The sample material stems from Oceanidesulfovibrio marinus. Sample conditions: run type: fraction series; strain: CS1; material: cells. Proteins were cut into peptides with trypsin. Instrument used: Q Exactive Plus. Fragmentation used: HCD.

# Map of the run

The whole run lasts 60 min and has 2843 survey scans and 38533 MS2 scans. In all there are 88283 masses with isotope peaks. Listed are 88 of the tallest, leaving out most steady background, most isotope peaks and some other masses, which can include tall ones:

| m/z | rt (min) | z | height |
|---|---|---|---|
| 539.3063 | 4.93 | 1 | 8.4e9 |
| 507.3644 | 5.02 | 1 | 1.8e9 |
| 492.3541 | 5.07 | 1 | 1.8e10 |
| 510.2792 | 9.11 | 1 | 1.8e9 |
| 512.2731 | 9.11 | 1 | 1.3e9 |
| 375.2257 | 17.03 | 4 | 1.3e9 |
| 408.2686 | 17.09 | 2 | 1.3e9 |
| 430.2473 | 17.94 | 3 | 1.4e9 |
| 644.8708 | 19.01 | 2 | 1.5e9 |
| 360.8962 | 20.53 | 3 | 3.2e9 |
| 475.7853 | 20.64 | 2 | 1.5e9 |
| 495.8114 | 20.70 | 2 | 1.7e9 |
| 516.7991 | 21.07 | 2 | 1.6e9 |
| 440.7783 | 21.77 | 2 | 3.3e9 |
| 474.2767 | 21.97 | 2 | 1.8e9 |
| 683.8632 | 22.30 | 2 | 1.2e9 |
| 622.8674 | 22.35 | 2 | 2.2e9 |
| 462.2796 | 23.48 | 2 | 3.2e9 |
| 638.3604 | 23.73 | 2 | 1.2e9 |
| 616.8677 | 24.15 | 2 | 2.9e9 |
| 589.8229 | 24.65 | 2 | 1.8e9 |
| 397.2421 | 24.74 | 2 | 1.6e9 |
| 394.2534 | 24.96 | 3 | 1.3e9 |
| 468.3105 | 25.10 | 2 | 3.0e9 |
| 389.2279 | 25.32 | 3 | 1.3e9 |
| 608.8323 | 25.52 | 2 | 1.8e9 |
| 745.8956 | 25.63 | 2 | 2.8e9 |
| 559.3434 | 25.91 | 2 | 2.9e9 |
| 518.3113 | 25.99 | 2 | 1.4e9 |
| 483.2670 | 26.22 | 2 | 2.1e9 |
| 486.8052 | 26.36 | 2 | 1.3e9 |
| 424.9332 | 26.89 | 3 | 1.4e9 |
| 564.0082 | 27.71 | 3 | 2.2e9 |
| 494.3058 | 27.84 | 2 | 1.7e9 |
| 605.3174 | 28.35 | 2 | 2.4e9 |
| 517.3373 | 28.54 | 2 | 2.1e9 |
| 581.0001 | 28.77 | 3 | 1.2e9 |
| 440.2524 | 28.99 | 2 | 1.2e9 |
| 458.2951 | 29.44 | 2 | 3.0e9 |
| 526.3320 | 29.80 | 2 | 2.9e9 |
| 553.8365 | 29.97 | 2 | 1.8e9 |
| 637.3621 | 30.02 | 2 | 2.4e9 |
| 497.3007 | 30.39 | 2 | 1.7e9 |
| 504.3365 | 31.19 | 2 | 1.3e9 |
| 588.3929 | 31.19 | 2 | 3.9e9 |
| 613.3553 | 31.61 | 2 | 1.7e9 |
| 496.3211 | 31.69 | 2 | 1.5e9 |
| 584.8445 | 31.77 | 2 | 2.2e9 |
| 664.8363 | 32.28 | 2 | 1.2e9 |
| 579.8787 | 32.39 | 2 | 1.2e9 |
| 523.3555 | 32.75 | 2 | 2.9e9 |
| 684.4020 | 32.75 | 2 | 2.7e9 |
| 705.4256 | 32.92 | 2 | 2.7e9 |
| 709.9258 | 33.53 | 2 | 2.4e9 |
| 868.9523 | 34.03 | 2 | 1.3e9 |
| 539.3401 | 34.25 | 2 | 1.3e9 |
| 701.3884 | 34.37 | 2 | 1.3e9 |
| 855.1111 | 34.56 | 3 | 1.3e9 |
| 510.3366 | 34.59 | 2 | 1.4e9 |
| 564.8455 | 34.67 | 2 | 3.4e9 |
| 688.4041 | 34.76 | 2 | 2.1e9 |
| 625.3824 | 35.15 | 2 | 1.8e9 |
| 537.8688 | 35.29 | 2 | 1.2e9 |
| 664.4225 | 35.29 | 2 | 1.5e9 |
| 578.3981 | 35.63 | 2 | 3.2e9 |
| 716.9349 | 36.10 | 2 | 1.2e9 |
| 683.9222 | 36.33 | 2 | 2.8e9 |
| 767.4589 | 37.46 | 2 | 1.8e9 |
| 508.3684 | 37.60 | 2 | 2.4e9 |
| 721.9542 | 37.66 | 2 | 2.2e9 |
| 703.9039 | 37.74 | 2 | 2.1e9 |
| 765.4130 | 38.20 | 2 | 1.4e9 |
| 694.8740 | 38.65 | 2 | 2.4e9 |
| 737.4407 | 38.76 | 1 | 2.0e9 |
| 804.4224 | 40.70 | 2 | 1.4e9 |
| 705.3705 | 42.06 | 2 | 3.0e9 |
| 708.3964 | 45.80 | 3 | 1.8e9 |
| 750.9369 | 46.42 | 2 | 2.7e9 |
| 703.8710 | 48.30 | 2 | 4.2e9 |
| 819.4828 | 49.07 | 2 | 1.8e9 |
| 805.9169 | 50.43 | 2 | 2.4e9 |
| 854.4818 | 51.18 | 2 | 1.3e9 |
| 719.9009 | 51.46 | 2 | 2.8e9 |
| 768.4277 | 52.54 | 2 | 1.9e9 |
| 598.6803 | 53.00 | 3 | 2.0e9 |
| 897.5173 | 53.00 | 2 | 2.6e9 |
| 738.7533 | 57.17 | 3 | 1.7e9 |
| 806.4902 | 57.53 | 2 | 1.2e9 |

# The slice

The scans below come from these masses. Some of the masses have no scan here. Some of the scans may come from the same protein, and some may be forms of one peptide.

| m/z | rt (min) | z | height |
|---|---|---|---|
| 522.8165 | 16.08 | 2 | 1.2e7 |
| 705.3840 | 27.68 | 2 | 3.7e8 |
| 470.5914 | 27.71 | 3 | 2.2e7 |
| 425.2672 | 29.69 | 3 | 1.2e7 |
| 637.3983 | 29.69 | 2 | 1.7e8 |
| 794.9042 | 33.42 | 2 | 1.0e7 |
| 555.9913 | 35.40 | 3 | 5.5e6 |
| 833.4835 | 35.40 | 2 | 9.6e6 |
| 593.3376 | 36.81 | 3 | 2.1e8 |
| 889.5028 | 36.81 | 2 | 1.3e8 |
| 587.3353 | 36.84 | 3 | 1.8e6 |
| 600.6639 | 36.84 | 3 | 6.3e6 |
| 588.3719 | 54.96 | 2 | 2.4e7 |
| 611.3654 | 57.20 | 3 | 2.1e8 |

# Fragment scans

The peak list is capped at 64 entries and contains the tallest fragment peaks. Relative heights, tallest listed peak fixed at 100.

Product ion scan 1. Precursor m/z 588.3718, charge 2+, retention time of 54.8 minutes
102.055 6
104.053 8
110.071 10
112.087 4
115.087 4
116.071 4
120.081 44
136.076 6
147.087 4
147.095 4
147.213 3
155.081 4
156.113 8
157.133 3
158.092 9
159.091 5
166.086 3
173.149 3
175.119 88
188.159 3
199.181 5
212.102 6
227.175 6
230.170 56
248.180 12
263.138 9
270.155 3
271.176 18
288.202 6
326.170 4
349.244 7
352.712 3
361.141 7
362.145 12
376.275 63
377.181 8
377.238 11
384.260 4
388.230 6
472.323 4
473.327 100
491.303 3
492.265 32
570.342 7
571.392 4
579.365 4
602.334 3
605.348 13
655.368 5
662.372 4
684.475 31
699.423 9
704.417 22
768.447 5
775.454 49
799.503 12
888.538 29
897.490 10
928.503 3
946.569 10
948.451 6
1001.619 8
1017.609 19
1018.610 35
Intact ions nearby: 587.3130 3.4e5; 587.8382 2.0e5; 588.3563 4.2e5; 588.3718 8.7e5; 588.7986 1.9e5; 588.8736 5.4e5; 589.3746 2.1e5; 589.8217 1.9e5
Proposed peptide: [TMT6plex]-FDLVAIIR (very strong)
Protein: Lrp/AsnC family transcriptional regulator (DQK91_05615, A0A6P1ZI76)
Identified fragments:
- 175.119: y1 +R
- 288.202: y2 +I
- 472.323: y4 +AI
- 571.392: y5 +V
- 684.475: y6 +L
- 799.503: y7 +D
- 377.238: b1 +[TMT6plex]-F
- 492.265: b2 +D
- 605.348: b3 +L
- 704.417: b4 +V
- 775.454: b5 +A
- 888.538: b6 +I
- 1001.619: b7 +I
- 158.092: y1-NH3
- 271.176: y2-NH3
- 384.260: y3-NH3
- 349.244: a1
- 579.365: p-H2O++
- 199.181: II-CO internal
- 227.175: II internal
- 112.087: immonium R-NH3
- 120.081: immonium F
- 230.170: tag ion

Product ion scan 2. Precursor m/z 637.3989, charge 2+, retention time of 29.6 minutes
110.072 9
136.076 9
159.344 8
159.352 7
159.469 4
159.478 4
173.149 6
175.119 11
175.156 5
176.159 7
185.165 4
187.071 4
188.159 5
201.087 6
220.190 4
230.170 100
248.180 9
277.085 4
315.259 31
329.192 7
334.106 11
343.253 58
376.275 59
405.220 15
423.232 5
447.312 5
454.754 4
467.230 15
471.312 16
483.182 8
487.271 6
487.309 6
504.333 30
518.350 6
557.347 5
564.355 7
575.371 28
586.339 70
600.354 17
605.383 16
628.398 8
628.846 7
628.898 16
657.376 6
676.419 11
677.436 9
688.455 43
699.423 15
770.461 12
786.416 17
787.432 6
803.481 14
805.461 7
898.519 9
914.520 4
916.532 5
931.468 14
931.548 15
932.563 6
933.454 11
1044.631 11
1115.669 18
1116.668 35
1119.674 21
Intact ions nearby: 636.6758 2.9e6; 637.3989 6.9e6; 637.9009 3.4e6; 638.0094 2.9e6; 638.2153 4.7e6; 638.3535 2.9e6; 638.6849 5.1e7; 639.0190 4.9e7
Proposed peptide: [TMT6plex]-LQDIAQK[TMT6plex] (very strong)
Protein: Lrp/AsnC family transcriptional regulator (DQK91_05615, A0A6P1ZI76)
Identified fragments:
- 376.275: y1 +K[TMT6plex]
- 504.333: y2 +Q
- 575.371: y3 +A
- 688.455: y4 +I
- 803.481: y5 +D
- 931.548: y6 +Q
- 343.253: b1 +[TMT6plex]-L
- 471.312: b2 +Q
- 586.339: b3 +D
- 699.423: b4 +I
- 770.461: b5 +A
- 898.519: b6 +Q
- 487.309: y2-NH3
- 914.520: y6-NH3
- 315.259: a1
- 230.170: tag ion

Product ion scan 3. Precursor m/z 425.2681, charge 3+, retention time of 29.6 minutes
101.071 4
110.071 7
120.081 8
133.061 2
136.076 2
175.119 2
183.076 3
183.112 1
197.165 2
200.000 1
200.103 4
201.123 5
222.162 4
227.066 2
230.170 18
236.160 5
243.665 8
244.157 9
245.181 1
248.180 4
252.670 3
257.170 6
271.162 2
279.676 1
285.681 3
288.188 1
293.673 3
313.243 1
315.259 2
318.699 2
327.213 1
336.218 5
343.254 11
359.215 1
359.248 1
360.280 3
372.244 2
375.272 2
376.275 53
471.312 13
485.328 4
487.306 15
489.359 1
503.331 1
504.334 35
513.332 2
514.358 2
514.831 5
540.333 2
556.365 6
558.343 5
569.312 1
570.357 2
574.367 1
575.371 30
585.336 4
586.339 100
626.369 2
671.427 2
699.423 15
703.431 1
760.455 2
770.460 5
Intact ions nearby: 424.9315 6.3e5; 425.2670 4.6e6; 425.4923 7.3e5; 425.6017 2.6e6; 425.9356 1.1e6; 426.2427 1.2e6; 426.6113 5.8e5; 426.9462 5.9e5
The same neutral mass as scan 2, at another charge and at about the same time. Recurring here: scan 2's b1, b2, b3, b4, b5, y1, y2 and y3.
Proposed peptide: [TMT6plex]-LQDIAQK[TMT6plex] (very strong)
Protein: Lrp/AsnC family transcriptional regulator (DQK91_05615, A0A6P1ZI76)
Identified fragments:
- 376.275: y1 +K[TMT6plex]
- 504.334: y2 +Q
- 252.670: y2++
- 575.371: y3 +A
- 288.188: y3++
- 343.254: b1 +[TMT6plex]-L
- 471.312: b2 +Q
- 586.339: b3 +D
- 699.423: b4 +I
- 770.460: b5 +A
- 359.248: y1-NH3
- 487.306: y2-NH3
- 244.157: y2-NH3++
- 279.676: y3-NH3++
- 671.427: y4-NH3
- 336.218: y4-NH3++
- 569.312: b3-NH3
- 315.259: a1
- 558.343: a3
- 200.103: AQ internal
- 101.071: immonium Q
- 230.170: tag ion

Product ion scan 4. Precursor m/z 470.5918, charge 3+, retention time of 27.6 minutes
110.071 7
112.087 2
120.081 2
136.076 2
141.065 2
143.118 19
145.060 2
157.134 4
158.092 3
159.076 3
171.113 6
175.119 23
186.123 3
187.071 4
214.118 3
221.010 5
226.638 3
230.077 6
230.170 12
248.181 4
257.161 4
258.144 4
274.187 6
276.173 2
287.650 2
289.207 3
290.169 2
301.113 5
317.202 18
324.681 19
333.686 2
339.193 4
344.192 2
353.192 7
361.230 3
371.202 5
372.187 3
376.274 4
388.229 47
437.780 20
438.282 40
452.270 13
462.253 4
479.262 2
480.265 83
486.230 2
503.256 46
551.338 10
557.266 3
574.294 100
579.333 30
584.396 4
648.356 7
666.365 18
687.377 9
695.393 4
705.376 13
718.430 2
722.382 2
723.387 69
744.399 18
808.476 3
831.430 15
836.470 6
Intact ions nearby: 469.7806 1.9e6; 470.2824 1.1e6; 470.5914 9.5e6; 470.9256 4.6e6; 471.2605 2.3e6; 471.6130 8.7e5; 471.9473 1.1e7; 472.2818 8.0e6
Proposed peptide: [TMT6plex]-SYVSGLADNVR (very strong)
Protein: Sec translocon accessory complex subunit YajC (yajC, A0A6P1ZHS1)
Identified fragments:
- 175.119: y1 +R
- 274.187: y2 +V
- 388.229: y3 +N
- 503.256: y4 +D
- 574.294: y5 +A
- 287.650: y5++
- 687.377: y6 +L
- 344.192: y6++
- 744.399: y7 +G
- 831.430: y8 +S
- 317.202: b1 +[TMT6plex]-S
- 480.265: b2 +Y
- 579.333: b3 +V
- 666.365: b4 +S
- 723.387: b5 +G
- 836.470: b6 +L
- 158.092: y1-NH3
- 257.161: y2-NH3
- 371.202: y3-NH3
- 486.230: y4-NH3
- 557.266: y5-NH3
- 462.253: b2-H2O
- 648.356: b4-H2O
- 705.376: b5-H2O
- 289.207: a1
- 452.270: a2
- 551.338: a3
- 695.393: a5
- 808.476: a6
- 143.118: GL-CO internal
- 145.060: SG internal
- 159.076: AD-CO internal
- 171.113: GL internal
- 186.123: NV-CO internal
- 187.071: AD internal
- 214.118: NV internal
- 230.077: DN internal
- 258.144: SGL internal
- 301.113: ADN internal
- 112.087: immonium R-NH3
- 136.076: immonium Y
- 230.170: tag ion

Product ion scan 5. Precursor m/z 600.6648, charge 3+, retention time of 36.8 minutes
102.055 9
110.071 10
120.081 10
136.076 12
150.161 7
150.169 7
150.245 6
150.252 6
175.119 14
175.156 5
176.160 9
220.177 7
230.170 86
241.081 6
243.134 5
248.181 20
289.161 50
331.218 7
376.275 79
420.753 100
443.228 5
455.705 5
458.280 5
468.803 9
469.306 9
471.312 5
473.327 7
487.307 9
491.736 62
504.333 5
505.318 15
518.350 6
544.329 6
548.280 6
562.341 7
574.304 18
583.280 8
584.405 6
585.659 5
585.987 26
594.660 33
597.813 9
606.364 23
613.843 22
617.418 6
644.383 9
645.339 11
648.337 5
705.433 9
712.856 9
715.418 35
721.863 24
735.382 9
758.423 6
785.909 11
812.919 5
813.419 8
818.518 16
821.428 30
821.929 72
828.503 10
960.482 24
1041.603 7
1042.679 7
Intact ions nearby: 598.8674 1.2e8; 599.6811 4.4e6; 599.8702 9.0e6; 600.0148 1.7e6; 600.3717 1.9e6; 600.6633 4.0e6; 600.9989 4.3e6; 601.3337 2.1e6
Proposed peptide: [TMT6plex]-TNEAISDIVTEK[TMT6plex] and a sodium ion in place of a proton (+21.982 Da), position not fixed by the fragments (strong)
Protein: Lrp/AsnC family transcriptional regulator (DQK91_05615, A0A6P1ZI76)
Identified fragments:
- 376.275: y1 +K[TMT6plex]
- 505.318: y2 +E
- 606.364: y3 +T
- 705.433: y4 +V
- 818.518: y5 +I
- 613.843: y9++
- 735.382: y11++ +NE
- 331.218: b1 +[TMT6plex]-T
- 574.304: b3 +NE
- 645.339: b4 +A
- 758.423: b5 +I
- 487.307: y2-H2O
- 594.660: p-H2O+++
- 102.055: immonium E
- 230.170: tag ion

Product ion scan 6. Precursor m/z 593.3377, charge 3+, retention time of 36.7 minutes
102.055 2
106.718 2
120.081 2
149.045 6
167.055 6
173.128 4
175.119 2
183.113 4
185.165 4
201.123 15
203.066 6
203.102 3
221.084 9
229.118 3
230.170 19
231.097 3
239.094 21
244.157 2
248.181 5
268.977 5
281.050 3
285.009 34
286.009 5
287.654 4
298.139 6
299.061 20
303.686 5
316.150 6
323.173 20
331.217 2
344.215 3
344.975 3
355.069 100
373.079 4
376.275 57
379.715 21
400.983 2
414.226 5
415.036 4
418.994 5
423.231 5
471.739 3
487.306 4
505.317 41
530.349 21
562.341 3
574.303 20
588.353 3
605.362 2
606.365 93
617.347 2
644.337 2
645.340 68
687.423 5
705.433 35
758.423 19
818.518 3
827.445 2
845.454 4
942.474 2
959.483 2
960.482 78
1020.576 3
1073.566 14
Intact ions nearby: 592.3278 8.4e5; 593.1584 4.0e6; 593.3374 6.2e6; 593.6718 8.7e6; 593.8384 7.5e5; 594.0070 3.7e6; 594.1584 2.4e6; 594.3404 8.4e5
Compared with scan 5, this peptide measures about 21.98 Da lighter. Shared peaks include scan 5's b3, b4, b5, y1, y2, y3, y4 and y5.
Proposed peptide: [TMT6plex]-TNEAISDIVTEK[TMT6plex] (very strong)
Protein: Lrp/AsnC family transcriptional regulator (DQK91_05615, A0A6P1ZI76)
Identified fragments:
- 376.275: y1 +K[TMT6plex]
- 505.317: y2 +E
- 606.365: y3 +T
- 303.686: y3++
- 705.433: y4 +V
- 818.518: y5 +I
- 1020.576: y7 +SD
- 331.217: b1 +[TMT6plex]-T
- 574.303: b3 +NE
- 645.340: b4 +A
- 758.423: b5 +I
- 845.454: b6 +S
- 960.482: b7 +D
- 1073.566: b8 +I
- 487.306: y2-H2O
- 244.157: y2-H2O++
- 588.353: y3-H2O
- 687.423: y4-H2O
- 344.215: y4-H2O++
- 827.445: b6-H2O
- 942.474: b7-H2O
- 617.347: a4
- 173.128: IS-CO internal
- 183.113: IS-H2O internal
- 201.123: IS internal
- 203.066: SD internal
- 203.102: TE-CO internal
- 229.118: DI internal
- 231.097: TE internal
- 298.139: ISD-H2O internal
- 316.150: ISD internal
- 102.055: immonium E
- 230.170: tag ion

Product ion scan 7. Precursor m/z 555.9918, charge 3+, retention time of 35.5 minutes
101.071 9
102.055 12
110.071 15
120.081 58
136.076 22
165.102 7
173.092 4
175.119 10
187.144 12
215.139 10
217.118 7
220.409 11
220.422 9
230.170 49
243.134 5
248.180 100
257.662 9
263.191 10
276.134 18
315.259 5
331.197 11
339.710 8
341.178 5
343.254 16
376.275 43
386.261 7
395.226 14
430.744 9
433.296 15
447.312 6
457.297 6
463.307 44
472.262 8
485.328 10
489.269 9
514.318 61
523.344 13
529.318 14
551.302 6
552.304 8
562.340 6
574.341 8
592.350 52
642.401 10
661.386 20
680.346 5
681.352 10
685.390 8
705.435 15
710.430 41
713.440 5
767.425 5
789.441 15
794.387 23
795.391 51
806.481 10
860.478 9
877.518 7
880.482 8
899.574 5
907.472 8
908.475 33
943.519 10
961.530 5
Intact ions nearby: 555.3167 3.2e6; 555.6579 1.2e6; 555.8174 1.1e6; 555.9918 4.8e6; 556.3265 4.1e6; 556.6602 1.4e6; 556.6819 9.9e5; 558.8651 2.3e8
Proposed peptide: [TMT6plex]-GVQFQATLESK[TMT6plex] (very strong)
Protein: Leucine-binding protein domain-containing protein (DQK91_20595, A0A6P1ZBK3)
Identified fragments:
- 376.275: y1 +K[TMT6plex]
- 463.307: y2 +S
- 592.350: y3 +E
- 705.435: y4 +L
- 806.481: y5 +T
- 877.518: y6 +A
- 386.261: b2 +[TMT6plex]-GV
- 514.318: b3 +Q
- 661.386: b4 +F
- 789.441: b5 +Q
- 860.478: b6 +A
- 961.530: b7 +T
- 574.341: y3-H2O
- 943.519: b7-H2O
- 101.071: immonium Q
- 102.055: immonium E
- 120.081: immonium F
- 230.170: tag ion

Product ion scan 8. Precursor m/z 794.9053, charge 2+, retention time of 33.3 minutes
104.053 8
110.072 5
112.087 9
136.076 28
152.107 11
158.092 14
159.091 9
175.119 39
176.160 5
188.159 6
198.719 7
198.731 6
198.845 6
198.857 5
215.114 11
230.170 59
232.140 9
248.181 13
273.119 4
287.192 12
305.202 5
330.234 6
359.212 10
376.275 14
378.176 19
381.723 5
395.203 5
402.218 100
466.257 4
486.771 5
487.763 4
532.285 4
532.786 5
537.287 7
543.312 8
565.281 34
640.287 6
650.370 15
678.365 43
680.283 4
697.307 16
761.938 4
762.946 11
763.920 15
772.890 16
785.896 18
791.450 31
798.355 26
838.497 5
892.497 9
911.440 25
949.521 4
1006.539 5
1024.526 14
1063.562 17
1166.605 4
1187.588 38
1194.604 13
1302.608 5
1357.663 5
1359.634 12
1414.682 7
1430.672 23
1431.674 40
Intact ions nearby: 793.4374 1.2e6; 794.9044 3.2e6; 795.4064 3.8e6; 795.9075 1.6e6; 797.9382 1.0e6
Proposed peptide: [TMT6plex]-GDYIITGGGMYGR (very strong)
Protein: Sec translocon accessory complex subunit YajC (yajC, A0A6P1ZHS1)
Identified fragments:
- 175.119: y1 +R
- 232.140: y2 +G
- 395.203: y3 +Y
- 640.287: y6 +GGM
- 697.307: y7 +G
- 798.355: y8 +T
- 911.440: y9 +I
- 1024.526: y10 +I
- 1187.588: y11 +Y
- 1302.608: y12 +D
- 287.192: b1 +[TMT6plex]-G
- 402.218: b2 +D
- 565.281: b3 +Y
- 678.365: b4 +I
- 791.450: b5 +I
- 892.497: b6 +T
- 949.521: b7 +G
- 1006.539: b8 +G
- 1063.562: b9 +G
- 1194.604: b10 +M
- 1357.663: b11 +Y
- 1414.682: b12 +G
- 158.092: y1-NH3
- 215.114: y2-NH3
- 378.176: y3-NH3
- 680.283: y7-NH3
- 537.287: a3
- 650.370: a4
- 1166.605: a10
- 785.896: p-H2O++
- 273.119: TGGG internal
- 104.053: immonium M
- 112.087: immonium R-NH3
- 136.076: immonium Y
- 230.170: tag ion

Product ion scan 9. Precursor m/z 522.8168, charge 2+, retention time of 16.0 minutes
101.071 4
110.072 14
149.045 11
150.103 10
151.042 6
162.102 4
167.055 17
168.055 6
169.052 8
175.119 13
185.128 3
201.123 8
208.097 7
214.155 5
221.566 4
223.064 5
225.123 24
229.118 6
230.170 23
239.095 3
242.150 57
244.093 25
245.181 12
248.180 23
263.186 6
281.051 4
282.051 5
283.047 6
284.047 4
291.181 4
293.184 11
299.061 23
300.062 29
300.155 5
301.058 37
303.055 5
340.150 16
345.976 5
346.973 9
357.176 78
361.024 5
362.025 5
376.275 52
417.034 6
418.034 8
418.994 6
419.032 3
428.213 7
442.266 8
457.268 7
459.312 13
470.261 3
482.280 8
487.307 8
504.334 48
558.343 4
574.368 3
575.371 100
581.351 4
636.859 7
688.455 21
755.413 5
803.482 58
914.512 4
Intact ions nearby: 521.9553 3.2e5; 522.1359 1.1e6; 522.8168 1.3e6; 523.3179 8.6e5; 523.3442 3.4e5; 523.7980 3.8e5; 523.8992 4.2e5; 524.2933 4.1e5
Compared with scan 3, the neutral mass is about 229.16 Da lighter. The peaks in common include that scan's y1, y2 and y3. Shifted by that mass: that scan's b2 to 242.150, b3 to 357.176, b4 to 470.261.
Proposed peptide: LQDIAQK[TMT6plex] (very strong)
Protein: Lrp/AsnC family transcriptional regulator (DQK91_05615, A0A6P1ZI76)
Identified fragments:
- 376.275: y1 +K[TMT6plex]
- 504.334: y2 +Q
- 575.371: y3 +A
- 688.455: y4 +I
- 803.482: y5 +D
- 242.150: b2 +LQ
- 357.176: b3 +D
- 470.261: b4 +I
- 487.307: y2-NH3
- 558.343: y3-NH3
- 914.512: y6-NH3
- 457.268: y6-H2O++
- 225.123: b2-NH3
- 340.150: b3-NH3
- 214.155: a2
- 442.266: a4
- 185.128: IA internal
- 201.123: DI-CO internal
- 229.118: DI internal
- 244.093: QD internal
- 300.155: DIA internal
- 428.213: QDIA internal
- 101.071: immonium Q
- 230.170: tag ion

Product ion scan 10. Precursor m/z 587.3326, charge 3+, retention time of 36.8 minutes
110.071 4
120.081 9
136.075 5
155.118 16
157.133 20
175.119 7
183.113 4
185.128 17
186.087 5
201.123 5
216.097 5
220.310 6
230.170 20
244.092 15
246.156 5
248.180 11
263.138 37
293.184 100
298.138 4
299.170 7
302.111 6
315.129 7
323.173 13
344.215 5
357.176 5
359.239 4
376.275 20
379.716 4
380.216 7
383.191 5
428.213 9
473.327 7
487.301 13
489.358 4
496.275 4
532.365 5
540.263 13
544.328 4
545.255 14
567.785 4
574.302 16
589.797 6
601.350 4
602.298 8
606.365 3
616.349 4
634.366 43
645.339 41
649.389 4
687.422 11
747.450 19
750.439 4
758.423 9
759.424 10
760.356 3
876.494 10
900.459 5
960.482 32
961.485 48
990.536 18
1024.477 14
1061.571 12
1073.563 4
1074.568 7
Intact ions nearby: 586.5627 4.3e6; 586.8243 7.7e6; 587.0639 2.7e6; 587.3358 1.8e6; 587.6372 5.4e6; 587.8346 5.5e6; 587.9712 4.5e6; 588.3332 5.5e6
Against scan 6, the neutral mass is about 18.02 Da lighter. Shared peaks include that scan's b3, b4, b5, b7, b8 and y1. Shifted by that mass: that scan's y2 to 487.301, y4 to 687.422.
Proposed peptide: [TMT6plex]-TNEAISDIVTE[Dehydrated]K[TMT6plex] (moderate); or [TMT6plex]-TNEAISDIVT[Dehydrated]EK[TMT6plex] (very weak)
The site of the modification is ambiguous.
Protein: Lrp/AsnC family transcriptional regulator (DQK91_05615, A0A6P1ZI76)
Identified fragments, taking the likeliest candidate:
- 376.275: y1 +K[TMT6plex]
- 487.301: y2 +E[Dehydrated]
- 687.422: y4 +VT
- 344.215: y4++
- 574.302: b3 +[TMT6plex]-TNE
- 645.339: b4 +A
- 758.423: b5 +I
- 960.482: b7 +SD
- 1073.563: b8 +I
- 230.170: tag ion

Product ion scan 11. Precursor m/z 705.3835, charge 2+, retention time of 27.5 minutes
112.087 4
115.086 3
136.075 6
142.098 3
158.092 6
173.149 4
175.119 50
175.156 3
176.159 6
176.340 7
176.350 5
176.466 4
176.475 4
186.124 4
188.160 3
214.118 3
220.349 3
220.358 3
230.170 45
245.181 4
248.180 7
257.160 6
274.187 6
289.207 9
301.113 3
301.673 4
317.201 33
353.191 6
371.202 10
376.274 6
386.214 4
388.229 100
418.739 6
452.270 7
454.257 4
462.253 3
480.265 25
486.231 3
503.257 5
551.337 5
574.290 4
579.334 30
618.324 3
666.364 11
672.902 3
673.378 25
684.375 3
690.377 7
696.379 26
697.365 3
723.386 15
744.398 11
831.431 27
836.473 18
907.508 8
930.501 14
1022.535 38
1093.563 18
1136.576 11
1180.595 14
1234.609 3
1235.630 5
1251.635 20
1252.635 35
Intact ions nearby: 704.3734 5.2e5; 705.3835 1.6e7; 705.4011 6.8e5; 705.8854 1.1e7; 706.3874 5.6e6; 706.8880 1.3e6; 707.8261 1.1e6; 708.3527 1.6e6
Same neutral mass as scan 4, in a different charge state and at about the same time. The peaks in common include that scan's b6, y1, y2, y3, y4, y5, y7 and y8.
Proposed peptide: [TMT6plex]-SYVSGLADNVR (very strong)
Protein: Sec translocon accessory complex subunit YajC (yajC, A0A6P1ZHS1)
Identified fragments:
- 175.119: y1 +R
- 274.187: y2 +V
- 388.229: y3 +N
- 503.257: y4 +D
- 574.290: y5 +A
- 744.398: y7 +GL
- 831.431: y8 +S
- 930.501: y9 +V
- 1093.563: y10 +Y
- 317.201: b1 +[TMT6plex]-S
- 480.265: b2 +Y
- 579.334: b3 +V
- 666.364: b4 +S
- 723.386: b5 +G
- 836.473: b6 +L
- 907.508: b7 +A
- 1022.535: b8 +D
- 1136.576: b9 +N
- 158.092: y1-NH3
- 257.160: y2-NH3
- 371.202: y3-NH3
- 486.231: y4-NH3
- 462.253: b2-H2O
- 289.207: a1
- 452.270: a2
- 551.337: a3
- 696.379: p-H2O++
- 186.124: NV-CO internal
- 214.118: NV internal
- 301.113: ADN internal
- 112.087: immonium R-NH3
- 136.075: immonium Y
- 230.170: tag ion

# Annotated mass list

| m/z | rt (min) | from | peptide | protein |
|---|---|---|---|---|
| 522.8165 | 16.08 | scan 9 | LQDIAQK[TMT6plex] | Lrp/AsnC family transcriptional regulator (A0A6P1ZI76) |
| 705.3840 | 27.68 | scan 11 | [TMT6plex]-SYVSGLADNVR | yajC |
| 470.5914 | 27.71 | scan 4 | [TMT6plex]-SYVSGLADNVR | yajC |
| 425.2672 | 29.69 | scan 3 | [TMT6plex]-LQDIAQK[TMT6plex] | Lrp/AsnC family transcriptional regulator (A0A6P1ZI76) |
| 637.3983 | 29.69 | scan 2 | [TMT6plex]-LQDIAQK[TMT6plex] | Lrp/AsnC family transcriptional regulator (A0A6P1ZI76) |
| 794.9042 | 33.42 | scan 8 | [TMT6plex]-GDYIITGGGMYGR | yajC |
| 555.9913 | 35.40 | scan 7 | [TMT6plex]-GVQFQATLESK[TMT6plex] | Leucine-binding protein domain-containing protein (A0A6P1ZBK3) |
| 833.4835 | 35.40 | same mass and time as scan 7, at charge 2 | [TMT6plex]-GVQFQATLESK[TMT6plex] | Leucine-binding protein domain-containing protein (A0A6P1ZBK3) |
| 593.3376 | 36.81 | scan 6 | [TMT6plex]-TNEAISDIVTEK[TMT6plex] | Lrp/AsnC family transcriptional regulator (A0A6P1ZI76) |
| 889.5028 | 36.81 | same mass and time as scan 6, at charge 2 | [TMT6plex]-TNEAISDIVTEK[TMT6plex] | Lrp/AsnC family transcriptional regulator (A0A6P1ZI76) |
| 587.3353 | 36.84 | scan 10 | [TMT6plex]-TNEAISDIVTE[Dehydrated]K[TMT6plex] (site uncertain) | Lrp/AsnC family transcriptional regulator (A0A6P1ZI76) |
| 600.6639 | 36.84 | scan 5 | [TMT6plex]-TNEAISDIVTEK[TMT6plex], carrying a sodium ion in place of a proton (+21.982 Da) at an undetermined site | Lrp/AsnC family transcriptional regulator (A0A6P1ZI76) |
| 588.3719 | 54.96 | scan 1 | [TMT6plex]-FDLVAIIR | Lrp/AsnC family transcriptional regulator (A0A6P1ZI76) |
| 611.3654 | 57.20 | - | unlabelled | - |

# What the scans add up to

- Scans 1, 2, 3, 5, 6, 9 and 10: 3 peptides of Lrp/AsnC family transcriptional regulator (DQK91_05615, A0A6P1ZI76). These scans cover residues 15-21, 38-45 and 48-59 of its 92 residues.
- Scans 4, 8 and 11: 2 peptides of Sec translocon accessory complex subunit YajC (yajC, A0A6P1ZHS1). These scans cover residues 63-75 and 99-109 of its 122 residues.